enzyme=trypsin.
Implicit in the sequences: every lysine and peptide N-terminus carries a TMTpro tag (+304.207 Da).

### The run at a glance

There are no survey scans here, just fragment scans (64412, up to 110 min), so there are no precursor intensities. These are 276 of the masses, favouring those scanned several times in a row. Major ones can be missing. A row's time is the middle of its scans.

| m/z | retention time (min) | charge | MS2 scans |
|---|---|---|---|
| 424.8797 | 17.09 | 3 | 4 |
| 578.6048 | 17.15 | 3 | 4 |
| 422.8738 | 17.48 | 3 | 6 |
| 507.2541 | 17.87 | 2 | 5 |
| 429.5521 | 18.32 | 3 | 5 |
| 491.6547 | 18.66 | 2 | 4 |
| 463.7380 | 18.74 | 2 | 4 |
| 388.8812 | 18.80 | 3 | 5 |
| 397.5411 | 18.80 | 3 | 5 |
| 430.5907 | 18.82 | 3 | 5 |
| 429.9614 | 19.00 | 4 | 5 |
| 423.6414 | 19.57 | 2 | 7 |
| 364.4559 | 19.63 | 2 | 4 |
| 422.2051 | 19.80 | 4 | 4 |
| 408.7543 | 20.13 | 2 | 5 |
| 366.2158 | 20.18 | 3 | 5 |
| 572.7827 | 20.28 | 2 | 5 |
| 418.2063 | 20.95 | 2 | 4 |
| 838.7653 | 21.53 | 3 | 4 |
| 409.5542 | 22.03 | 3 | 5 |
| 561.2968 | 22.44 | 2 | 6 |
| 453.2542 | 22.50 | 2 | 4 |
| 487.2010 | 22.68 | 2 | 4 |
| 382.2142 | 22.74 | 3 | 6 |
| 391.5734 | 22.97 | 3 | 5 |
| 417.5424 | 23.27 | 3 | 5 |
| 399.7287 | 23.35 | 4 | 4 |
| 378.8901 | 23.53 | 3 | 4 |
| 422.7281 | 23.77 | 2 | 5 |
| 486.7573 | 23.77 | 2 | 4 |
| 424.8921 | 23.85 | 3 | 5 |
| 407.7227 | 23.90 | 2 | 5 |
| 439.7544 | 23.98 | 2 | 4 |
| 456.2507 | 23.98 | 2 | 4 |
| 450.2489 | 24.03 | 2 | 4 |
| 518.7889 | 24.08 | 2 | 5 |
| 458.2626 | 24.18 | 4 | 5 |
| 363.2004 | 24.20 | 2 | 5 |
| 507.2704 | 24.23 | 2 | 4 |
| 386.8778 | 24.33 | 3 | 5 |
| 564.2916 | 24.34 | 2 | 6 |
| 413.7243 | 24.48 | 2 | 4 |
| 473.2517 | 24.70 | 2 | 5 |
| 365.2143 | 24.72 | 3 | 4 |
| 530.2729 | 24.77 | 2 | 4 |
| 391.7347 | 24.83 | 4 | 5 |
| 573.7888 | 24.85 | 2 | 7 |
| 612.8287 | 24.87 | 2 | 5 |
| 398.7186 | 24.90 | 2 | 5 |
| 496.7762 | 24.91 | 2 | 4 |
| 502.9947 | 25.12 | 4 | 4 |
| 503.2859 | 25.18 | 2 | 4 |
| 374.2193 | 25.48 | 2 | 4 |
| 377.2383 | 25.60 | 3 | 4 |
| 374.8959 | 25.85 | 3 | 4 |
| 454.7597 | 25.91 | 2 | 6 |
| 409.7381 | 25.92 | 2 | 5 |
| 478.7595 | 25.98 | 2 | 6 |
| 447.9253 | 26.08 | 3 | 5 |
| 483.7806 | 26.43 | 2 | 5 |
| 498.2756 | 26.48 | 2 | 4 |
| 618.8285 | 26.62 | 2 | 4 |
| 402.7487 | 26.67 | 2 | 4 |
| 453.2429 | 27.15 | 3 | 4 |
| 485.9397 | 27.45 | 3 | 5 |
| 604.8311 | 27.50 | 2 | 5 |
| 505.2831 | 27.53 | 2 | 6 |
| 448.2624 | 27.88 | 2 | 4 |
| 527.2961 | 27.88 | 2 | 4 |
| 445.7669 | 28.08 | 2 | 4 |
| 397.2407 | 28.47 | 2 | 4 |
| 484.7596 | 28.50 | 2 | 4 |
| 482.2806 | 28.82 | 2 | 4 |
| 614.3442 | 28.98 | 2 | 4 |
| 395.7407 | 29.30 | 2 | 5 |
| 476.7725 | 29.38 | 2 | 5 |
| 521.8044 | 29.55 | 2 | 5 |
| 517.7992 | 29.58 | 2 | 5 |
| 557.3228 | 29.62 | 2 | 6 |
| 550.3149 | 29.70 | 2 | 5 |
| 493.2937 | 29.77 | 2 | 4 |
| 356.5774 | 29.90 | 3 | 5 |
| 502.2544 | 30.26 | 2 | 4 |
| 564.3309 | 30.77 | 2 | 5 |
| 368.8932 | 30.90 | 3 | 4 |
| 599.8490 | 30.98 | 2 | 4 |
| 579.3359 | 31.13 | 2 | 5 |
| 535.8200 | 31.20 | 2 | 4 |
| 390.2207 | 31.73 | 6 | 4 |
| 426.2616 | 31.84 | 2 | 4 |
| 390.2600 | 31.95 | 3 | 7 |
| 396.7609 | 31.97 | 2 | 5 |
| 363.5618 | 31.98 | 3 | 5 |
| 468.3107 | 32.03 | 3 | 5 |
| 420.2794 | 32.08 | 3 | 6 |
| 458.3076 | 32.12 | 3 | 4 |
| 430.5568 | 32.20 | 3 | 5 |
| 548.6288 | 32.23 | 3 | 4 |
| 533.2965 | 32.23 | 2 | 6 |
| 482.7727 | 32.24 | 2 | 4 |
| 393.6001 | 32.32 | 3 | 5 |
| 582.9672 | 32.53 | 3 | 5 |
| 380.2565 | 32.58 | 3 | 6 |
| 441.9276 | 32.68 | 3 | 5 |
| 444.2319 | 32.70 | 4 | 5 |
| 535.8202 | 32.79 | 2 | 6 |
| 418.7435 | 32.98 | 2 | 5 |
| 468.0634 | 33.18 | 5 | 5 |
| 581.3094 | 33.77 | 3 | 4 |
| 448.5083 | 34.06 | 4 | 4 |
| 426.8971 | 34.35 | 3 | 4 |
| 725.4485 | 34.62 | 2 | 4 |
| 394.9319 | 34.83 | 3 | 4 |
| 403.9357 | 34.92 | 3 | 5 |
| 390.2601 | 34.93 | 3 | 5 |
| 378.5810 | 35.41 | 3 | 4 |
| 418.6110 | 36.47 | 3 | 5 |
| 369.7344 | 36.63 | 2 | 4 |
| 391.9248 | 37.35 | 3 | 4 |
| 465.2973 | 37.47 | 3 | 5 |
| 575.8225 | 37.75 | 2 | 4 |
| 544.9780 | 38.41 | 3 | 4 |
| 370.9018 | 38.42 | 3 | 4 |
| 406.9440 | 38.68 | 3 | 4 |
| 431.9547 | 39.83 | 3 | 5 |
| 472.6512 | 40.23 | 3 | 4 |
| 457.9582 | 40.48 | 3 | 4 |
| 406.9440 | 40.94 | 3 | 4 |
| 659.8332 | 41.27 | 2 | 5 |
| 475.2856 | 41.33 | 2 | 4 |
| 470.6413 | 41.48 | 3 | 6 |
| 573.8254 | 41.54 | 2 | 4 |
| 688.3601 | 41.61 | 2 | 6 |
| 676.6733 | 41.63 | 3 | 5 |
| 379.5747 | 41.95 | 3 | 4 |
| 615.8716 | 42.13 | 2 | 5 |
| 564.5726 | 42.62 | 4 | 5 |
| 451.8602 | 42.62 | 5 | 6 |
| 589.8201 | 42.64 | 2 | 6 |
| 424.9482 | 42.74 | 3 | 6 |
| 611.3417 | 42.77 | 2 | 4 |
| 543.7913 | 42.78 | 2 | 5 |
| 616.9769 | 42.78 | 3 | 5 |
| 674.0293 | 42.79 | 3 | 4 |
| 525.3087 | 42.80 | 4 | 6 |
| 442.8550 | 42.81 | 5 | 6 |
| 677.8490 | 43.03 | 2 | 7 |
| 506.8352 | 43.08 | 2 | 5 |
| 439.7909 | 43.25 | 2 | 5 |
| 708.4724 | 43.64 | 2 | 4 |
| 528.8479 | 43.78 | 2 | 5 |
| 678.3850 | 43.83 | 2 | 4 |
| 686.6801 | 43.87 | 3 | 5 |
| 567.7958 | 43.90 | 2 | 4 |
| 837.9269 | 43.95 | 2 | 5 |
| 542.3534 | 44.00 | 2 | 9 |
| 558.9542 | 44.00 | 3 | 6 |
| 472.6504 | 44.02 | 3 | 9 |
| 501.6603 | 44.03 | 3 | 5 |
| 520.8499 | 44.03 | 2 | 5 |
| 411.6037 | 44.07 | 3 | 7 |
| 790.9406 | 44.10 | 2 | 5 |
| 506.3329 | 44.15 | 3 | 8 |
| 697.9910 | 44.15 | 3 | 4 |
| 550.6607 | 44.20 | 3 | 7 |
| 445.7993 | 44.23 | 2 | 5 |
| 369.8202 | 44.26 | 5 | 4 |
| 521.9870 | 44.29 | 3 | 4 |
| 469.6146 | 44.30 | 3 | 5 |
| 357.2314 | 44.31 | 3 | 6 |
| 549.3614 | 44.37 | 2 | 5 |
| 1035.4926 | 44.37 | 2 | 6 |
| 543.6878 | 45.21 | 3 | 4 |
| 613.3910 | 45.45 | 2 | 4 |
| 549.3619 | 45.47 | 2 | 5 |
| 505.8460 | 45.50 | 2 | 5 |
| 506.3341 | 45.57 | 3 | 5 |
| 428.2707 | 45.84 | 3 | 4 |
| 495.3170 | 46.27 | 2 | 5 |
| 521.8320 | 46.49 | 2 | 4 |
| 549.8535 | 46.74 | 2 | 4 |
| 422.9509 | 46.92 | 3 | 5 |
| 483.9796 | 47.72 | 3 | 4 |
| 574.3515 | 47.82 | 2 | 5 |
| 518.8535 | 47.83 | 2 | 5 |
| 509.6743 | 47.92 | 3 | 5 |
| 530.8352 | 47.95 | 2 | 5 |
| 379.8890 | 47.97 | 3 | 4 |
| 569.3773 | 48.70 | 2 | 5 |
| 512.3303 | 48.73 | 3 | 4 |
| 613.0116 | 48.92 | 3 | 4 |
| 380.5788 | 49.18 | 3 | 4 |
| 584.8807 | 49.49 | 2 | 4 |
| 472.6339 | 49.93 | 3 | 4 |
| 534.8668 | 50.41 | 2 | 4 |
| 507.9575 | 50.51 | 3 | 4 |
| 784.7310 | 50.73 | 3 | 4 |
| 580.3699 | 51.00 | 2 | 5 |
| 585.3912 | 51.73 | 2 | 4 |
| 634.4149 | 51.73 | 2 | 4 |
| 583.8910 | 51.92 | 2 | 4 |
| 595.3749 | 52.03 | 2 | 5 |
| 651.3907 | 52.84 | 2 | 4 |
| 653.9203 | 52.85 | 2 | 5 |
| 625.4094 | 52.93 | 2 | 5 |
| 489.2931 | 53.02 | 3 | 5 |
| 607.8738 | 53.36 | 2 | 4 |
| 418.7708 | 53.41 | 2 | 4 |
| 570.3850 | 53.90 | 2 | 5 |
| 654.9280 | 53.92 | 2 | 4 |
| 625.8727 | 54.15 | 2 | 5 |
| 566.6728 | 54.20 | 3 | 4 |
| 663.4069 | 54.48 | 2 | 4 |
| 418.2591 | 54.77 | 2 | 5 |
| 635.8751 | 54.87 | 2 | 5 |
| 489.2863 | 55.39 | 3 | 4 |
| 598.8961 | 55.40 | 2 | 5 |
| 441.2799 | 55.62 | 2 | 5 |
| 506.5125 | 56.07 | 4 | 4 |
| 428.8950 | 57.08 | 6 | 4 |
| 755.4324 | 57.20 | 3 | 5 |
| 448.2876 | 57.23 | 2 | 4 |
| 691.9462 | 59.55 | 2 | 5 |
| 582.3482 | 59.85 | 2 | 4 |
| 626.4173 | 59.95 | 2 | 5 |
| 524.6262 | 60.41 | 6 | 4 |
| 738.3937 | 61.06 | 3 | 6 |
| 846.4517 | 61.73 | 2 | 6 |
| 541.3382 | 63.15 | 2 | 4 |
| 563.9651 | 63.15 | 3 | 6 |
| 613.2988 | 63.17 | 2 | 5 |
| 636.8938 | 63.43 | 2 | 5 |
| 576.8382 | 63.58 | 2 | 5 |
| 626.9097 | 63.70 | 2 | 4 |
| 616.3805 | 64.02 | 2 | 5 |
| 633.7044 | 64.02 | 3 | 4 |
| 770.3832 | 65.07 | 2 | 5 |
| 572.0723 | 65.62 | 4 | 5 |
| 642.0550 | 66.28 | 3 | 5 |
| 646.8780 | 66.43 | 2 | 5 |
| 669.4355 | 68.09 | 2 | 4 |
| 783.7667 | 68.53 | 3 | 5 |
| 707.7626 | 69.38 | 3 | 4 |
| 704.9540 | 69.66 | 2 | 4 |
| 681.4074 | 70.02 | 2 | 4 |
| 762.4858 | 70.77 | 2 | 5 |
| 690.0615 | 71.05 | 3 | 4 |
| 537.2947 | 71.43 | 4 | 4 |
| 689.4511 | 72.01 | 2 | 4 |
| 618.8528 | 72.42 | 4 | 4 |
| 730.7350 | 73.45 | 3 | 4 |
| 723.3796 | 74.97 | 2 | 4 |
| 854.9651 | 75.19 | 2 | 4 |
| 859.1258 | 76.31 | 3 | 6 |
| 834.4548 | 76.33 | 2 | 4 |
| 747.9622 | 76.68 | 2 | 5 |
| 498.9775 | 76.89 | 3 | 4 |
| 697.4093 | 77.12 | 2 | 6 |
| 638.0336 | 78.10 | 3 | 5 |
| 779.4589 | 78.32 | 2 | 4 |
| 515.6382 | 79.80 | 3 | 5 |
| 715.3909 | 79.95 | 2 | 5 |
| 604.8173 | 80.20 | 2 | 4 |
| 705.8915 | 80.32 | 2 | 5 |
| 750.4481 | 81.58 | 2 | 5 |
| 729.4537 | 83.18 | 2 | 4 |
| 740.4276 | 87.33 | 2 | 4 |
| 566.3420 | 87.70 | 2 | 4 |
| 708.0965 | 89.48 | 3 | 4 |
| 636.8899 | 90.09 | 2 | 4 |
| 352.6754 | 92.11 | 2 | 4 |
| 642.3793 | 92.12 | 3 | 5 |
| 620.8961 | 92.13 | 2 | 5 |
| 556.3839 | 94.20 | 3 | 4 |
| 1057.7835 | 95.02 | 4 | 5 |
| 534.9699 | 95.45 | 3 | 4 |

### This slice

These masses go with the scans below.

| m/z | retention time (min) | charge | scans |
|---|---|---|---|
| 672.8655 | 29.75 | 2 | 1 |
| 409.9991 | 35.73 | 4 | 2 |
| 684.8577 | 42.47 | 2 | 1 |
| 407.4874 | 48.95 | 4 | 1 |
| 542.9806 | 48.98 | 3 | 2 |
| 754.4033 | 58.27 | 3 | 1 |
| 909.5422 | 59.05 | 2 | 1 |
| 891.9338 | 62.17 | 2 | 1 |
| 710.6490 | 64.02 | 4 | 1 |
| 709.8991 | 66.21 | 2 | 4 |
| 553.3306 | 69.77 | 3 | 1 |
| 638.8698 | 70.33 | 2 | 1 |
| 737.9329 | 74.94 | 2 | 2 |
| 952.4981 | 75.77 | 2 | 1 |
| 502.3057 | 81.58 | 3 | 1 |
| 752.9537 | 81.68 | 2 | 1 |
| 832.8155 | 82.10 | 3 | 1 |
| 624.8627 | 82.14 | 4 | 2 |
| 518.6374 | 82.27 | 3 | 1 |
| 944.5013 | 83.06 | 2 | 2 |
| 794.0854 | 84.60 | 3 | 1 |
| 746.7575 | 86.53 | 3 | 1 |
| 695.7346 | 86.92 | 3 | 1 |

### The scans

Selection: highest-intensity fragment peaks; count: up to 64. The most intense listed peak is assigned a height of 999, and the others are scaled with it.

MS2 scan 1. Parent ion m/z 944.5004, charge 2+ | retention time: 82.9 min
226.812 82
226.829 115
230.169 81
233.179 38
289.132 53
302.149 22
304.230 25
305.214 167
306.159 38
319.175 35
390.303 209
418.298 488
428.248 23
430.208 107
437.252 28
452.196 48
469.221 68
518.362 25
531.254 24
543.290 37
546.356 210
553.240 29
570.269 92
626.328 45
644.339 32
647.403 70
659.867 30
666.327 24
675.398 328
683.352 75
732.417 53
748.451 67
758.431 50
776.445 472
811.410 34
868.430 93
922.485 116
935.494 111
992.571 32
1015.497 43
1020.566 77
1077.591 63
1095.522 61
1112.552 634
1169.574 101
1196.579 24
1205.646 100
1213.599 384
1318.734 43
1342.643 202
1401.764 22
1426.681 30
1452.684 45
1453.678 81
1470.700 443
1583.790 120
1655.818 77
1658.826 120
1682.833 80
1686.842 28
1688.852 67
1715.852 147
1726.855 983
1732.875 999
Peak identities:
y2+: 306.16
y3+: 469.22
y4+: 570.27
y5+: 683.35
y6+: 811.41
y7+: 868.43
y8+: 1015.50
y9+: 1112.55
y10+: 1213.60
y11+: 1342.64
y12+: 1470.70
b1+: 418.30
b2+: 546.36
b3+: 675.40
b4+: 776.45
b6+: 1020.57
b7+: 1077.59
b8+: 1205.65
b9+: 1318.73
y2-NH3+: 289.13
y3-NH3+: 452.20
y4-NH3+: 553.24
y5-NH3+: 666.33
y9-NH3+: 1095.52
y10-NH3+: 1196.58
y12-H2O+: 1452.68
y12-NH3+: 1453.68
b4-H2O+: 758.43
b10-H2O+: 1401.76
a1+: 390.30
a2+: 518.36
a3+: 647.40
a4+: 748.45
a6+: 992.57
p-H2O++: 935.49
internal PFG: 302.15
internal PFGQ: 430.21
internal PFGQL: 543.29
internal PFGQLT: 644.34
whole tag: 305.21
Best candidate: LQETPFGQLTYMR
Probability: 0.99

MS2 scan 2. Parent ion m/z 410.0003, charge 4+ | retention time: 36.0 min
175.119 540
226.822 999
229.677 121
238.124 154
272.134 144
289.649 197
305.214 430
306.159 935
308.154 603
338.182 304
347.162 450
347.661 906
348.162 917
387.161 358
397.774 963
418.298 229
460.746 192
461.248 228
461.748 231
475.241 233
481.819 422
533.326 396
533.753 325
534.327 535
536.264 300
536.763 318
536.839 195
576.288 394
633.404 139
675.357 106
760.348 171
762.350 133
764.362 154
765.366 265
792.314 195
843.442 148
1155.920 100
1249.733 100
Peak identities:
y1+: 175.12
y2+: 338.18
y3+: 475.24
y3++: 238.12
y4+: 576.29
y5+: 675.36
y7+: 843.44
b2++: 397.77
b4++: 481.82
whole tag: 305.21
Best candidate: GKPAVTHYR
Probability: 0.99

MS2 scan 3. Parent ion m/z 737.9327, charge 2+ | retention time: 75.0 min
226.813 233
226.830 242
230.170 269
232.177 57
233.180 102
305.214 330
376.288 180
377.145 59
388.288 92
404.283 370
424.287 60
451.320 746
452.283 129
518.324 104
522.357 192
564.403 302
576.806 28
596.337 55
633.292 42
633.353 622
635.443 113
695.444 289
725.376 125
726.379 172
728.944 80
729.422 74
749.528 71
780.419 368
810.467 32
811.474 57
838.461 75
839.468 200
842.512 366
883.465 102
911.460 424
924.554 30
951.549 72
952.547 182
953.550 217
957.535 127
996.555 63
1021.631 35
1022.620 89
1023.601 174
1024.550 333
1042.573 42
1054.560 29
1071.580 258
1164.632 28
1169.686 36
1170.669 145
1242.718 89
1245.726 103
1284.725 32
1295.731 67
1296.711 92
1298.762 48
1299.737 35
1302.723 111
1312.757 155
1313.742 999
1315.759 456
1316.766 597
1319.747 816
Peak identities:
y1+: 451.32
y2+: 564.40
y3+: 695.44
y4+: 842.51
y5+: 957.54
y6+: 1071.58
b1+: 404.28
b2+: 518.32
b3+: 633.35
b4+: 780.42
b5+: 911.46
b6+: 1024.55
y6-NH3+: 1054.56
a1+: 376.29
a5+: 883.47
a6+: 996.56
p-NH3++: 729.42
internal NDF: 377.15
whole tag: 305.21
Best candidate: VNDFMLK
Probability: 0.99
Likely also present: FGSELLAK (2+, m/z 736.95): y2+ 522.36, b3+ 596.34, y3+ 635.44, b4+ 725.38, b5+ 838.46, b6+ 951.55

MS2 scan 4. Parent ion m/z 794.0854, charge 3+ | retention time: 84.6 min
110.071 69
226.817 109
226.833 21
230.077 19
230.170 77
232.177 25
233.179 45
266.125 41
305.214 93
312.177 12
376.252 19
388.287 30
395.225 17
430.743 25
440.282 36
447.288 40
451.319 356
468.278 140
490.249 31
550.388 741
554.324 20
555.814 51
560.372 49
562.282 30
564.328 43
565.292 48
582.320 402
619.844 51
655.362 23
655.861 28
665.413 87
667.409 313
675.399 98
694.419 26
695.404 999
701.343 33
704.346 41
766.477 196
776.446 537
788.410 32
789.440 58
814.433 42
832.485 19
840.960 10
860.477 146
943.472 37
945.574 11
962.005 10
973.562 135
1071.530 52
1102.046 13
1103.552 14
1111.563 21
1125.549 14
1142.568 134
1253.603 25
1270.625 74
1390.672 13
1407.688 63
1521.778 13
Peak identities:
y2+: 312.18
y6+: 701.34
y7+: 814.43
y8+: 943.47
y9+: 1071.53
y10+: 1142.57
y11+: 1270.63
y12+: 1407.69
y12++: 704.35
b1+: 376.25
b2+: 447.29
b3+: 560.37
b4+: 675.40
b5+: 789.44
b6+: 860.48
b7+: 973.56
b8++: 555.81
b9++: 619.84
b10++: 655.36
y10-NH3+: 1125.55
y11-NH3+: 1253.60
a6+: 832.49
p-NH3+++: 788.41
H immonium: 110.07
whole tag: 305.21
b10++ M+1: 655.86
Best candidate: AAIDNAIHQAQELANGFHR
Probability: 0.99

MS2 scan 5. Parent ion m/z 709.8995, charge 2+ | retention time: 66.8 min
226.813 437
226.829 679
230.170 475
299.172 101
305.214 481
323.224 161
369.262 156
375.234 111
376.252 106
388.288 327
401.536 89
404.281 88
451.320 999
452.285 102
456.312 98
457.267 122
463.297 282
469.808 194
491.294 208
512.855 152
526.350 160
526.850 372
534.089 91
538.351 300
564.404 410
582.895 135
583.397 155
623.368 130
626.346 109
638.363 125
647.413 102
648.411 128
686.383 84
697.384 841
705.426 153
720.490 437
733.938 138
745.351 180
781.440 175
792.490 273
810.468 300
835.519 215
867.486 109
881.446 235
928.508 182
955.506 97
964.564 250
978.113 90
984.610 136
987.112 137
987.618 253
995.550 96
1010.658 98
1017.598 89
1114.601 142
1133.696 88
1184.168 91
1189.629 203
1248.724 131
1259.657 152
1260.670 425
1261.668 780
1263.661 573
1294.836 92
Peak identities: none
Best candidate: no reliable match

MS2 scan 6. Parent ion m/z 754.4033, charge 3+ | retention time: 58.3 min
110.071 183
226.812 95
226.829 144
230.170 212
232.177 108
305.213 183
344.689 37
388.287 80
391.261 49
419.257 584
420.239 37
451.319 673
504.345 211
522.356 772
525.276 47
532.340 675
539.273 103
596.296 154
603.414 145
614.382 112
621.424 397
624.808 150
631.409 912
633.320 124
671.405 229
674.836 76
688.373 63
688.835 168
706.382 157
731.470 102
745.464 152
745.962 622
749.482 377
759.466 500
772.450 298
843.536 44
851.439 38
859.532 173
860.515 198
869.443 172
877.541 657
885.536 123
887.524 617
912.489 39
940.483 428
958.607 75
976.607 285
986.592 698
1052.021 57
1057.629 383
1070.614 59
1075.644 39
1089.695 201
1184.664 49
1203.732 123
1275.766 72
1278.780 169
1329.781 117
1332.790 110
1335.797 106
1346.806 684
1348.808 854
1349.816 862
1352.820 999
Peak identities:
y1+: 451.32
y2+: 614.38
y3+: 671.41
y4+: 772.45
y5+: 885.54
y7+: 1070.61
y8+: 1184.66
b1+: 419.26
b3+: 706.38
b4+: 869.44
b5+: 940.48
b6++: 539.27
b7++: 596.30
b8++: 624.81
b9++: 688.84
b3-H2O+: 688.37
b4-H2O+: 851.44
a1+: 391.26
a5+: 912.49
H immonium: 110.07
whole tag: 305.21
Best candidate: NWTYAHNGQLTGYK
Probability: 0.99
Likely also present: NLVQQVAK (2+, m/z 754.48): y2+ 522.36, b2+ 532.34, y3+ 621.42, b3+ 631.41, y4+ 749.48, b4+ 759.47, y5+ 877.54, b5+ 887.52, y6+ 976.61, b6+ 986.59, b7+ 1057.63, y7+ 1089.70

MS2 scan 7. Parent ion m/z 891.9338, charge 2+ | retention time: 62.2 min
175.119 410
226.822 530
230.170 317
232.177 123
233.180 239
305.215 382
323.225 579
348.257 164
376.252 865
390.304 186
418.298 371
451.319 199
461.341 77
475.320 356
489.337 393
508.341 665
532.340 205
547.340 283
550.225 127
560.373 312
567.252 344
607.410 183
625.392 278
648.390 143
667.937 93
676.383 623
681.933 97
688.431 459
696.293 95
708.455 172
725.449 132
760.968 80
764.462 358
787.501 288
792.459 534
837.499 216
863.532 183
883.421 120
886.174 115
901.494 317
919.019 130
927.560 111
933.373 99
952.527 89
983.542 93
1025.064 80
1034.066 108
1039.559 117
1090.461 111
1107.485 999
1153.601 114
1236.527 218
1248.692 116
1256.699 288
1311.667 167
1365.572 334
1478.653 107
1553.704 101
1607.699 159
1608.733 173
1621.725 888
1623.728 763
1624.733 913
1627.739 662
Peak identities:
y1+: 175.12
y4+: 567.25
y5+: 696.29
y8+: 1107.49
y9+: 1236.53
y10+: 1365.57
b1+: 418.30
b2+: 547.34
b3+: 676.38
b5+: 901.49
y4-NH3+: 550.23
y8-NH3+: 1090.46
a1+: 390.30
a3+: 648.39
p-NH3++: 883.42
whole tag: 305.22
Best candidate: IEEPQWENYDR
Probability: 0.99

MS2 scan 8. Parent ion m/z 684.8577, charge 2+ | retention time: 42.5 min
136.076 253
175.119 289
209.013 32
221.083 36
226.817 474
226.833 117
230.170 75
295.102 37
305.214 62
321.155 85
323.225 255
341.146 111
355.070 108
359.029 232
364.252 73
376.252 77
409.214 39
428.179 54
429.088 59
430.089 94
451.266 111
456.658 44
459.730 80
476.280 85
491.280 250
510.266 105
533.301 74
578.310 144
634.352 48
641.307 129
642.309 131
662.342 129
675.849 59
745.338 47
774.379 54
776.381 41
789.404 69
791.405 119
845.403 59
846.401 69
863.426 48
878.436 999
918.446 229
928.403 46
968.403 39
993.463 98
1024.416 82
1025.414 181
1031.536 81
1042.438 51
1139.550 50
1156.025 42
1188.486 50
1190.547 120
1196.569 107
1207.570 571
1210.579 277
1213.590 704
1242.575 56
Peak identities:
y1+: 175.12
y3+: 451.27
y6+: 791.41
y7+: 878.44
y8+: 993.46
b1+: 376.25
b2+: 491.28
b3+: 578.31
b5+: 789.40
b6+: 918.45
b7+: 1031.54
y2-NH3+: 321.16
y6-NH3+: 774.38
p-H2O++: 675.85
internal PNE: 341.15
internal SPNE: 428.18
Y immonium: 136.08
whole tag: 305.21
Best candidate: ADSPNEIYR
Probability: 0.99

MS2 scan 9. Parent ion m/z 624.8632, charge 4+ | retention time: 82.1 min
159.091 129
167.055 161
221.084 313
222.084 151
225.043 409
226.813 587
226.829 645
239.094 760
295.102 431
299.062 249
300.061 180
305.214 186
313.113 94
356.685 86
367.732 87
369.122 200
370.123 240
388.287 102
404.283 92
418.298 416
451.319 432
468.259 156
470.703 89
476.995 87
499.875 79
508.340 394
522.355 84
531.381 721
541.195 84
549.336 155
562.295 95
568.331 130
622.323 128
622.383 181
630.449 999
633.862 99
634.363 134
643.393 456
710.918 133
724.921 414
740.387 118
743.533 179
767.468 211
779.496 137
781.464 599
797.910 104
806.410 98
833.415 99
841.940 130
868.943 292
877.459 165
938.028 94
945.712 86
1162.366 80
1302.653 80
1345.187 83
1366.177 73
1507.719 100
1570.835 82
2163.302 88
Peak identities:
y1+: 451.32
y2+: 508.34
y3+: 622.38
y6++: 468.26
y11++: 806.41
y12++: 841.94
y13++: 877.46
b1+: 418.30
b2+: 531.38
b3+: 630.45
b4+: 743.53
b9++: 643.39
b10++: 724.92
b11++: 781.46
b14++: 938.03
y10-NH3++: 740.39
y11-NH3++: 797.91
y12-NH3++: 833.42
y13-NH3++: 868.94
internal ERYL: 562.30
whole tag: 305.21
Best candidate: ILVIAADERYLPTDNGK
Probability: 0.99

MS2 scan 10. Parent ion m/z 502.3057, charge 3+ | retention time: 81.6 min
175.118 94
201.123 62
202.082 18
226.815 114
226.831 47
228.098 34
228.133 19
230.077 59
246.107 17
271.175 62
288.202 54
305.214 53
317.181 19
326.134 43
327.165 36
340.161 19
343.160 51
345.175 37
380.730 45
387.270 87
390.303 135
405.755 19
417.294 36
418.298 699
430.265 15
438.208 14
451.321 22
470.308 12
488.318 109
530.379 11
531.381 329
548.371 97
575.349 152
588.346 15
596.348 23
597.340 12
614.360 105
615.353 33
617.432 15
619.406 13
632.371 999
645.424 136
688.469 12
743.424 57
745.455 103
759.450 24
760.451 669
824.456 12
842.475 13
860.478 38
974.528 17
Peak identities:
y1+: 175.12
y2+: 288.20
y3+: 387.27
y4+: 488.32
y5+: 575.35
y6+: 632.37
y7+: 745.46
y8+: 860.48
y9+: 974.53
b1+: 418.30
b2+: 531.38
b3+: 645.42
b4+: 760.45
y2-NH3+: 271.18
y4-H2O+: 470.31
y6-H2O+: 614.36
y8-H2O+: 842.48
b4-NH3+: 743.42
a1+: 390.30
a3+: 617.43
internal TV: 201.12
internal ND-CO: 202.08
internal GST-H2O: 228.10
internal IN: 228.13
internal ND: 230.08
internal GST: 246.11
internal IND: 343.16
internal GSTV: 345.18
whole tag: 305.21
Best candidate: IINDLGSTVLR
Probability: 0.99

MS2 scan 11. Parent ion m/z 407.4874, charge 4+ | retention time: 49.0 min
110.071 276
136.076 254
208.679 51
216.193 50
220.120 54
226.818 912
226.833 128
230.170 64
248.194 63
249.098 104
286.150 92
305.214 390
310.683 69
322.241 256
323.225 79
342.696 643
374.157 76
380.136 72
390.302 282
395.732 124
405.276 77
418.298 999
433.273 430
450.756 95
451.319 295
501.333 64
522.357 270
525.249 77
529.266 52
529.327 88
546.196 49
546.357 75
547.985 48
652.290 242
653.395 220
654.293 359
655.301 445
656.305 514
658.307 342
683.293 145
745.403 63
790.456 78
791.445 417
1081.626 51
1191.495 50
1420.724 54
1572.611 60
Peak identities:
y1+: 451.32
y2+: 522.36
y3+: 653.40
y4+: 790.46
y4++: 395.73
b1+: 433.27
b2+: 546.36
b2-NH3+: 529.33
a1+: 405.28
H immonium: 110.07
Y immonium: 136.08
whole tag: 305.21
Best candidate: QLYQHMAK
Probability: 0.99

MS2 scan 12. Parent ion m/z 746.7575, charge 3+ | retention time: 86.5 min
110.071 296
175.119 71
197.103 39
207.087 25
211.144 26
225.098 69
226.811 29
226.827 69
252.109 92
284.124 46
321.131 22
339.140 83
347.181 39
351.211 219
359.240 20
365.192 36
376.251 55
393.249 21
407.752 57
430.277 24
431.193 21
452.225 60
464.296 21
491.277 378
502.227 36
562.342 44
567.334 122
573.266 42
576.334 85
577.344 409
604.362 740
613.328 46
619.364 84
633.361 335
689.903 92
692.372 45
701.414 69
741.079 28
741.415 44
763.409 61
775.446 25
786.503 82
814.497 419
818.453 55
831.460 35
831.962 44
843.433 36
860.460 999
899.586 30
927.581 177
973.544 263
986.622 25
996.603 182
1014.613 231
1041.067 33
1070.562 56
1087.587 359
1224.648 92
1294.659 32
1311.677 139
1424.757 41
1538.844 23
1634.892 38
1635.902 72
Peak identities:
y1+: 175.12
y3+: 359.24
y4+: 430.28
y5+: 577.34
y6+: 692.37
y7+: 763.41
y8+: 860.46
y9+: 973.54
y10+: 1087.59
y11+: 1224.65
y12+: 1311.68
y13+: 1424.76
y15+: 1634.89
b1+: 376.25
b2+: 491.28
b3+: 604.36
b4+: 701.41
b5+: 814.50
b6+: 927.58
b7+: 1014.61
b8++: 576.33
b9++: 633.36
b10++: 689.90
b13++: 831.46
y8-NH3+: 843.43
y10-NH3+: 1070.56
y12-NH3+: 1294.66
b7-H2O+: 996.60
b8-H2O++: 567.33
a5+: 786.50
a6+: 899.59
a7+: 986.62
p-NH3+++: 741.08
internal SH-CO: 197.10
internal SH-H2O: 207.09
internal LP: 211.14
internal SH: 225.10
internal HN: 252.11
internal PAD: 284.12
internal SHN-H2O: 321.13
internal SHN: 339.14
internal HNL: 365.19
internal PADF: 431.19
internal LSHN: 452.23
internal PADFA: 502.23
internal PADFAA: 573.27
H immonium: 110.07
p-NH3+++ M+1: 741.42
b13++ M+1: 831.96
y15+ M+1: 1635.90
Best candidate: ADLPLLSHNLPADFAALR
Probability: 0.99

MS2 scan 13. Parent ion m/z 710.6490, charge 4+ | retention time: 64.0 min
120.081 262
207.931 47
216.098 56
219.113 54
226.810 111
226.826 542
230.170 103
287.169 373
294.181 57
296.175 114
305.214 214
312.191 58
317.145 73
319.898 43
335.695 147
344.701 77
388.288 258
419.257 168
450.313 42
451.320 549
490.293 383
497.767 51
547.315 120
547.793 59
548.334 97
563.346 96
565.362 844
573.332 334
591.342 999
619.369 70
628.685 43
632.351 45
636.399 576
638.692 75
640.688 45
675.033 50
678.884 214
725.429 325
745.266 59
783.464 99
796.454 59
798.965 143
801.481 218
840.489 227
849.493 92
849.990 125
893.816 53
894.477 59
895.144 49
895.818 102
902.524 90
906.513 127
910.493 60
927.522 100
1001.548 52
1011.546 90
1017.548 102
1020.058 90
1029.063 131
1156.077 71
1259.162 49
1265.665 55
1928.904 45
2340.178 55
Peak identities:
y1+: 451.32
y2+: 565.36
y3+: 636.40
y4+: 783.46
y5+: 840.49
y6+: 927.52
y13++: 1020.06
b1+: 419.26
b2+: 490.29
b3+: 591.34
b5+: 801.48
b6+: 902.52
b7+: 1017.55
b8++: 725.43
b9++: 798.97
b10++: 849.49
b11++: 906.51
b14++: 1029.06
y2-NH3+: 548.33
y3-NH3+: 619.37
y6-NH3+: 910.49
y7-NH3+: 1011.55
b3-H2O+: 573.33
a3+: 563.35
internal TN: 216.10
internal FA: 219.11
internal TPI-H2O: 294.18
internal TPI: 312.19
internal TNT: 317.15
internal TN[+0.9840]KF: 796.45
F immonium: 120.08
whole tag: 305.21
b10++ M+1: 849.99
Best candidate: NATPITN[+0.9840]KFTNTSGFANK
Probability: 0.99

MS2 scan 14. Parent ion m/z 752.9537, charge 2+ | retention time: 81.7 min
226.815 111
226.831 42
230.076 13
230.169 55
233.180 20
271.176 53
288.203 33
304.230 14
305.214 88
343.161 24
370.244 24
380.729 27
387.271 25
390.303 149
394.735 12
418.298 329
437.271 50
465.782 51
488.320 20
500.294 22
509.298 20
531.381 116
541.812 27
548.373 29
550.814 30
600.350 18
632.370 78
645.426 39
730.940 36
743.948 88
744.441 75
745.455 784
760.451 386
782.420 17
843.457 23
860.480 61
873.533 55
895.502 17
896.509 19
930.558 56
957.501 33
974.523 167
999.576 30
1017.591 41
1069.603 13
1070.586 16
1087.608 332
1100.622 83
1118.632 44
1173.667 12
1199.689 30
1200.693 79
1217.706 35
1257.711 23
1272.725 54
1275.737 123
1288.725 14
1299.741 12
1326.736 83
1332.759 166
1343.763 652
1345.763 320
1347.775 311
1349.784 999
The same neutral mass as scan 10, at another charge and at about the same time. The peaks in common include scan 10's b4+, y2+, y3+, y4+, y6+, y7+, y8+ and y9+.
Peak identities:
y2+: 288.20
y3+: 387.27
y4+: 488.32
y6+: 632.37
y7+: 745.46
y8+: 860.48
y9+: 974.52
y10+: 1087.61
b1+: 418.30
b2+: 531.38
b3+: 645.43
b4+: 760.45
b5+: 873.53
b6+: 930.56
b7+: 1017.59
b8+: 1118.63
b9+: 1217.71
y2-NH3+: 271.18
y3-NH3+: 370.24
y8-NH3+: 843.46
y9-NH3+: 957.50
y10-H2O+: 1069.60
y10-NH3+: 1070.59
b7-H2O+: 999.58
b8-H2O+: 1100.62
b9-H2O+: 1199.69
a1+: 390.30
p-H2O++: 743.95
p-NH3++: 744.44
internal ND: 230.08
internal IND: 343.16
whole tag: 305.21
Best candidate: IINDLGSTVLR
Probability: 0.99

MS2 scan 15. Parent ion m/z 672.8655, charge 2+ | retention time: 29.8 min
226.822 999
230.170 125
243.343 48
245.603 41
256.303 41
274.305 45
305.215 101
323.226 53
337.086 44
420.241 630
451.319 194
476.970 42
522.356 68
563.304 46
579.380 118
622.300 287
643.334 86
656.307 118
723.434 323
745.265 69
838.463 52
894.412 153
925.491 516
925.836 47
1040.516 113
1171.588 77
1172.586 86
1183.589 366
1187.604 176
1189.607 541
Peak identities:
y1+: 451.32
y2+: 522.36
y3+: 579.38
y5+: 723.43
y6+: 838.46
y7+: 925.49
b1+: 420.24
b3+: 622.30
b7+: 894.41
whole tag: 305.22
Best candidate: N[+0.9840]SDGSGAK
Probability: 0.99

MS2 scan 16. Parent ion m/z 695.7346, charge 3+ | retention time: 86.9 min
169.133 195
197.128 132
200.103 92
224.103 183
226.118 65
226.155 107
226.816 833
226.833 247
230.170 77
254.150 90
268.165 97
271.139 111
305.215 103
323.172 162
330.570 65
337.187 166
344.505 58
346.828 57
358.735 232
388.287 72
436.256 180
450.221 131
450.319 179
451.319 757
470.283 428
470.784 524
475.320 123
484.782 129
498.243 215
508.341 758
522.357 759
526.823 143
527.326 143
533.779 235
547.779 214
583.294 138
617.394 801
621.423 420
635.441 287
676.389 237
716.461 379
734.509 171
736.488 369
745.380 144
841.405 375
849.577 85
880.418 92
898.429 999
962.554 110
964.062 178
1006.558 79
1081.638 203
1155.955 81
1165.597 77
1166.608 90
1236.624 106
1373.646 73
Peak identities:
y1+: 451.32
y2+: 522.36
y3+: 635.44
y4+: 736.49
y5+: 849.58
b4+: 841.41
b5+: 898.43
b8+: 1165.60
b9+: 1236.62
b5-H2O+: 880.42
internal GPV: 254.15
internal PVA: 268.17
whole tag: 305.22
b8+ M+1: 1166.61
Best candidate: EEMFGPVAAITIAK
Probability: 0.99

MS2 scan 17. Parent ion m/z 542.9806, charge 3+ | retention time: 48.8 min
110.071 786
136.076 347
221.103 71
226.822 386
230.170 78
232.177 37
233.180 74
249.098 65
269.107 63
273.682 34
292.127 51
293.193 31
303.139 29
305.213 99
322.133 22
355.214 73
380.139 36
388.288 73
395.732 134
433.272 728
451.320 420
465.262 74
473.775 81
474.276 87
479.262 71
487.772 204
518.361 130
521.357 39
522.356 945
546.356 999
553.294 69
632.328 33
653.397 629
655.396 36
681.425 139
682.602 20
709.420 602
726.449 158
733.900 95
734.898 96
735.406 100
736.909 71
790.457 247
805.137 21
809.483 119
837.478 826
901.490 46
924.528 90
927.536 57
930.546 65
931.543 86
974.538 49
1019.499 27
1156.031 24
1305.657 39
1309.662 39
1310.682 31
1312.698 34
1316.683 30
Same neutral mass as scan 11, at another charge and at about the same time. Shared peaks include scan 11's b1+, b2+, y1+, y2+, y3+, y4+ and y4++.
Peak identities:
y1+: 451.32
y2+: 522.36
y3+: 653.40
y4+: 790.46
y4++: 395.73
b1+: 433.27
b2+: 546.36
b3+: 709.42
b4+: 837.48
b5+: 974.54
b5++: 487.77
b6++: 553.29
y5-NH3+: 901.49
b5-NH3++: 479.26
a2+: 518.36
a3+: 681.43
a4+: 809.48
internal HM: 269.11
internal YQ: 292.13
H immonium: 110.07
Y immonium: 136.08
whole tag: 305.21
Best candidate: QLYQHMAK
Probability: 0.99

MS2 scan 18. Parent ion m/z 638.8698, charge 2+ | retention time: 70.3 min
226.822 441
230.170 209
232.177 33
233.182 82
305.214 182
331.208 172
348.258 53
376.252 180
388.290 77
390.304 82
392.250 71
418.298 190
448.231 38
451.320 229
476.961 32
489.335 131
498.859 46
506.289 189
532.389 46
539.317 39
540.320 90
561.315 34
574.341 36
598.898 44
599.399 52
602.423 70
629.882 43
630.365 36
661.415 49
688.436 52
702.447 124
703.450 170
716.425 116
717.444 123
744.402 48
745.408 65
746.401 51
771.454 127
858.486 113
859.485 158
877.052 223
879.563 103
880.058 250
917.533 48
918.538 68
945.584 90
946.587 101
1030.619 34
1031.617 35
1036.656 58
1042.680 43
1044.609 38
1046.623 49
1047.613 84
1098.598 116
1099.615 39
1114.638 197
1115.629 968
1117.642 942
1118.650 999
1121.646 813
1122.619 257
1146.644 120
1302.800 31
Peak identities:
y3+: 448.23
y4+: 561.32
y6+: 771.45
b1+: 392.25
b2+: 506.29
b4+: 716.43
a4+: 688.44
whole tag: 305.21
Best candidate: SNPILSWR
Probability: 0.90

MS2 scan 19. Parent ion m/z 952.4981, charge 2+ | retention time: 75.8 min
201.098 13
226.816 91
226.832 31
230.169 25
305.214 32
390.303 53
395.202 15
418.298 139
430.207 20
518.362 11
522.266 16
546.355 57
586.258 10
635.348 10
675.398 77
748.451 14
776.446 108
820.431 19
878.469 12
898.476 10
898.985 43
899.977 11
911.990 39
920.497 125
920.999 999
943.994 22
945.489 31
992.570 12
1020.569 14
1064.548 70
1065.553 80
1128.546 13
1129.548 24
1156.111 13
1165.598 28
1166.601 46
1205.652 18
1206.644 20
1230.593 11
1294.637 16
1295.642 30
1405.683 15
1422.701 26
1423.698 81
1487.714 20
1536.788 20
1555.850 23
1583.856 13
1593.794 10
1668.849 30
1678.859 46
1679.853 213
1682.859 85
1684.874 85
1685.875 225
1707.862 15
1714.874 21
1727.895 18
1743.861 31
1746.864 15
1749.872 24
Relative to scan 1, this peptide measures about 16.00 Da heavier. The peaks in common include that scan's b1+, b2+, b3+, b4+, b6+ and b8+. Moved by the same mass: that scan's y4+ to 586.26, y9+ to 1128.55.
Peak identities:
y4+: 586.26
y9+: 1128.55
b1+: 418.30
b2+: 546.36
b3+: 675.40
b4+: 776.45
b6+: 1020.57
b8+: 1205.65
y4-CH4SO+: 522.27
y5-CH4SO+: 635.35
y7-CH4SO+: 820.43
y9-CH4SO+: 1064.55
y10-CH4SO+: 1165.60
y11-CH4SO+: 1294.64
y12-CH4SO+: 1422.70
a1+: 390.30
a2+: 518.36
a4+: 748.45
a6+: 992.57
p-CH4SO++: 920.50
p-NH3++: 943.99
whole tag: 305.21
y9-CH4SO+ M+1: 1065.55
Best candidate: LQETPFGQLTYM[+15.9949]R
Probability: 0.99

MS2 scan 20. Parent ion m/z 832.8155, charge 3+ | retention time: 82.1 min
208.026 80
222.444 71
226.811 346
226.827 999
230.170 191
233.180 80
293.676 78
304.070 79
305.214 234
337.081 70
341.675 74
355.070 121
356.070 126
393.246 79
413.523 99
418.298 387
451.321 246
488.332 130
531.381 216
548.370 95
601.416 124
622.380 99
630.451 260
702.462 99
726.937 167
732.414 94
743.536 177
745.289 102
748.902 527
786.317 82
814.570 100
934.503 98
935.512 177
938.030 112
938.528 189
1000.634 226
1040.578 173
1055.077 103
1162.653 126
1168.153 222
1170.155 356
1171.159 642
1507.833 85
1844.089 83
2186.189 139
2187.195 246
Same neutral mass as scan 9, at another charge and at about the same time. Shared peaks include scan 9's b1+, b2+, b3+, b4+, b14++, y1+ and y3+.
Peak identities:
y1+: 451.32
y3+: 622.38
y6+: 935.51
y10++: 748.90
b1+: 418.30
b2+: 531.38
b3+: 630.45
b4+: 743.54
b5+: 814.57
b7+: 1000.63
b14++: 938.03
whole tag: 305.21
b14++ M+1: 938.53
Best candidate: ILVIAADERYLPTDNGK
Probability: 0.99

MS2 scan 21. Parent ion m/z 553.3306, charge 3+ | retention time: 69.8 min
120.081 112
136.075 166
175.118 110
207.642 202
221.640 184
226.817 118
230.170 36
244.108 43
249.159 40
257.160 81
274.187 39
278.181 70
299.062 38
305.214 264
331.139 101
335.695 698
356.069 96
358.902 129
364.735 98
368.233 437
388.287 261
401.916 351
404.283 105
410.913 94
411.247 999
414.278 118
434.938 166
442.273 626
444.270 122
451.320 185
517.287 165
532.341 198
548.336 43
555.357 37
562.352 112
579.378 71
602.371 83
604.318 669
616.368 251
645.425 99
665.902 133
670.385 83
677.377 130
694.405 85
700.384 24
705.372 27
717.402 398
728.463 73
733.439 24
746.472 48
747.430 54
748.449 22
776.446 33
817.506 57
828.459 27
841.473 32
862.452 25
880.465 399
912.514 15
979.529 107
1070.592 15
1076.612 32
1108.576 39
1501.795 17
Peak identities:
y1+: 451.32
y2+: 579.38
y3+: 694.41
y4+: 841.47
y5+: 912.51
b1+: 404.28
b2+: 532.34
b3+: 645.43
b4+: 746.47
b5+: 817.51
y2-NH3+: 562.35
y3-NH3+: 677.38
b4-H2O+: 728.46
F immonium: 120.08
whole tag: 305.21
Best candidate: VQLTAFDQK
Probability: 0.90
Likely also present: HLDKEVYLSGWVR (4+, m/z 553.32): y1+ 175.12, y2+ 274.19, y4+ 517.29, b2+ 555.36, y5+ 604.32, b3+ 670.39, y6+ 717.40, y7+ 880.47, y8+ 979.53, y9+ 1108.58

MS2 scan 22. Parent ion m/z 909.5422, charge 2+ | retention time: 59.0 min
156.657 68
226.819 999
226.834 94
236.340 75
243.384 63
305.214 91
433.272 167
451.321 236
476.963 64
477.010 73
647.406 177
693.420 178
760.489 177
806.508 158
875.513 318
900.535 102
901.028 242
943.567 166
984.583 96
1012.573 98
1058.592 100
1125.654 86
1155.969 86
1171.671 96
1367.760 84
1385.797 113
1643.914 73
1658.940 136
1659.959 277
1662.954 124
Peak identities:
y1+: 451.32
y3+: 693.42
y4+: 806.51
y5+: 943.57
y6+: 1058.59
y7+: 1171.67
y9+: 1385.80
b1+: 433.27
b3+: 647.41
b4+: 760.49
b5+: 875.51
b6+: 1012.57
b7+: 1125.65
b9+: 1367.76
a6+: 984.58
p-H2O++: 900.54
p-NH3++: 901.03
whole tag: 305.21
Best candidate: QTLIDHLNQK
Probability: 0.99

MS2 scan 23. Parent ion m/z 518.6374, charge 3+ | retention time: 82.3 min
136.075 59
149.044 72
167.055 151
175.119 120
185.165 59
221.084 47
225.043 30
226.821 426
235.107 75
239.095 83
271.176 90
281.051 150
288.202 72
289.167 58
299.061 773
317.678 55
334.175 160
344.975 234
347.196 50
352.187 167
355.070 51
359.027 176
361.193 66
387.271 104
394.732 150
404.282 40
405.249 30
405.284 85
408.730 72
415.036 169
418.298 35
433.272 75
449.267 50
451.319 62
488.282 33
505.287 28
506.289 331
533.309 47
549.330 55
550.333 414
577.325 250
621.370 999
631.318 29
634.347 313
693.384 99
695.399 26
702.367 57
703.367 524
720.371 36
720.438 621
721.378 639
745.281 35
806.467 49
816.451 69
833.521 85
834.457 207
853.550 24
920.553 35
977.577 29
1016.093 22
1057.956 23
Peak identities:
y1+: 175.12
y2+: 288.20
y3+: 387.27
y4+: 550.33
y5+: 621.37
y6+: 720.44
y7+: 833.52
y8+: 920.55
y9+: 977.58
b2+: 449.27
b3+: 506.29
b4+: 577.33
b5+: 634.35
b6+: 721.38
b7+: 834.46
y2-NH3+: 271.18
y4-NH3+: 533.31
b3-H2O+: 488.28
b6-H2O+: 703.37
b7-H2O+: 816.45
a4+: 549.33
a6+: 693.38
a7+: 806.47
internal AY: 235.11
internal VAY: 334.18
Y immonium: 136.08
Best candidate: GSGAGSLVAYVLR
Probability: 0.99

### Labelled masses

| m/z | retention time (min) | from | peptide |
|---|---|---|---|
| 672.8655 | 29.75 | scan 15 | N[+0.9840]SDGSGAK |
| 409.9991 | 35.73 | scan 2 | GKPAVTHYR |
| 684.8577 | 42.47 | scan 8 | ADSPNEIYR |
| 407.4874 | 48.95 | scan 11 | QLYQHMAK |
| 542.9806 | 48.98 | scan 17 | QLYQHMAK |
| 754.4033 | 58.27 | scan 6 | NWTYAHNGQLTGYK |
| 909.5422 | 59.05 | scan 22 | QTLIDHLNQK |
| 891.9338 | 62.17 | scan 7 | IEEPQWENYDR |
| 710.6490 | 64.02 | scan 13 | NATPITN[+0.9840]KFTNTSGFANK |
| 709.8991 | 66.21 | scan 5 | no label |
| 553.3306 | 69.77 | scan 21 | VQLTAFDQK |
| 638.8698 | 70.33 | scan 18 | SNPILSWR |
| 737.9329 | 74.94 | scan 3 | VNDFMLK |
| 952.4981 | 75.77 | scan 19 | LQETPFGQLTYM[+15.9949]R |
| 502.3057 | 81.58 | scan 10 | IINDLGSTVLR |
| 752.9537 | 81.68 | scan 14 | IINDLGSTVLR |
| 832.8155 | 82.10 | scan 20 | ILVIAADERYLPTDNGK |
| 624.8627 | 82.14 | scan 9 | ILVIAADERYLPTDNGK |
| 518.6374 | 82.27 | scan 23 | GSGAGSLVAYVLR |
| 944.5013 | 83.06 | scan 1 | LQETPFGQLTYMR |
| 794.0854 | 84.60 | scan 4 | AAIDNAIHQAQELANGFHR |
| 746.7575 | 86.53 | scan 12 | ADLPLLSHNLPADFAALR |
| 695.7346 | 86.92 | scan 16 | EEMFGPVAAITIAK |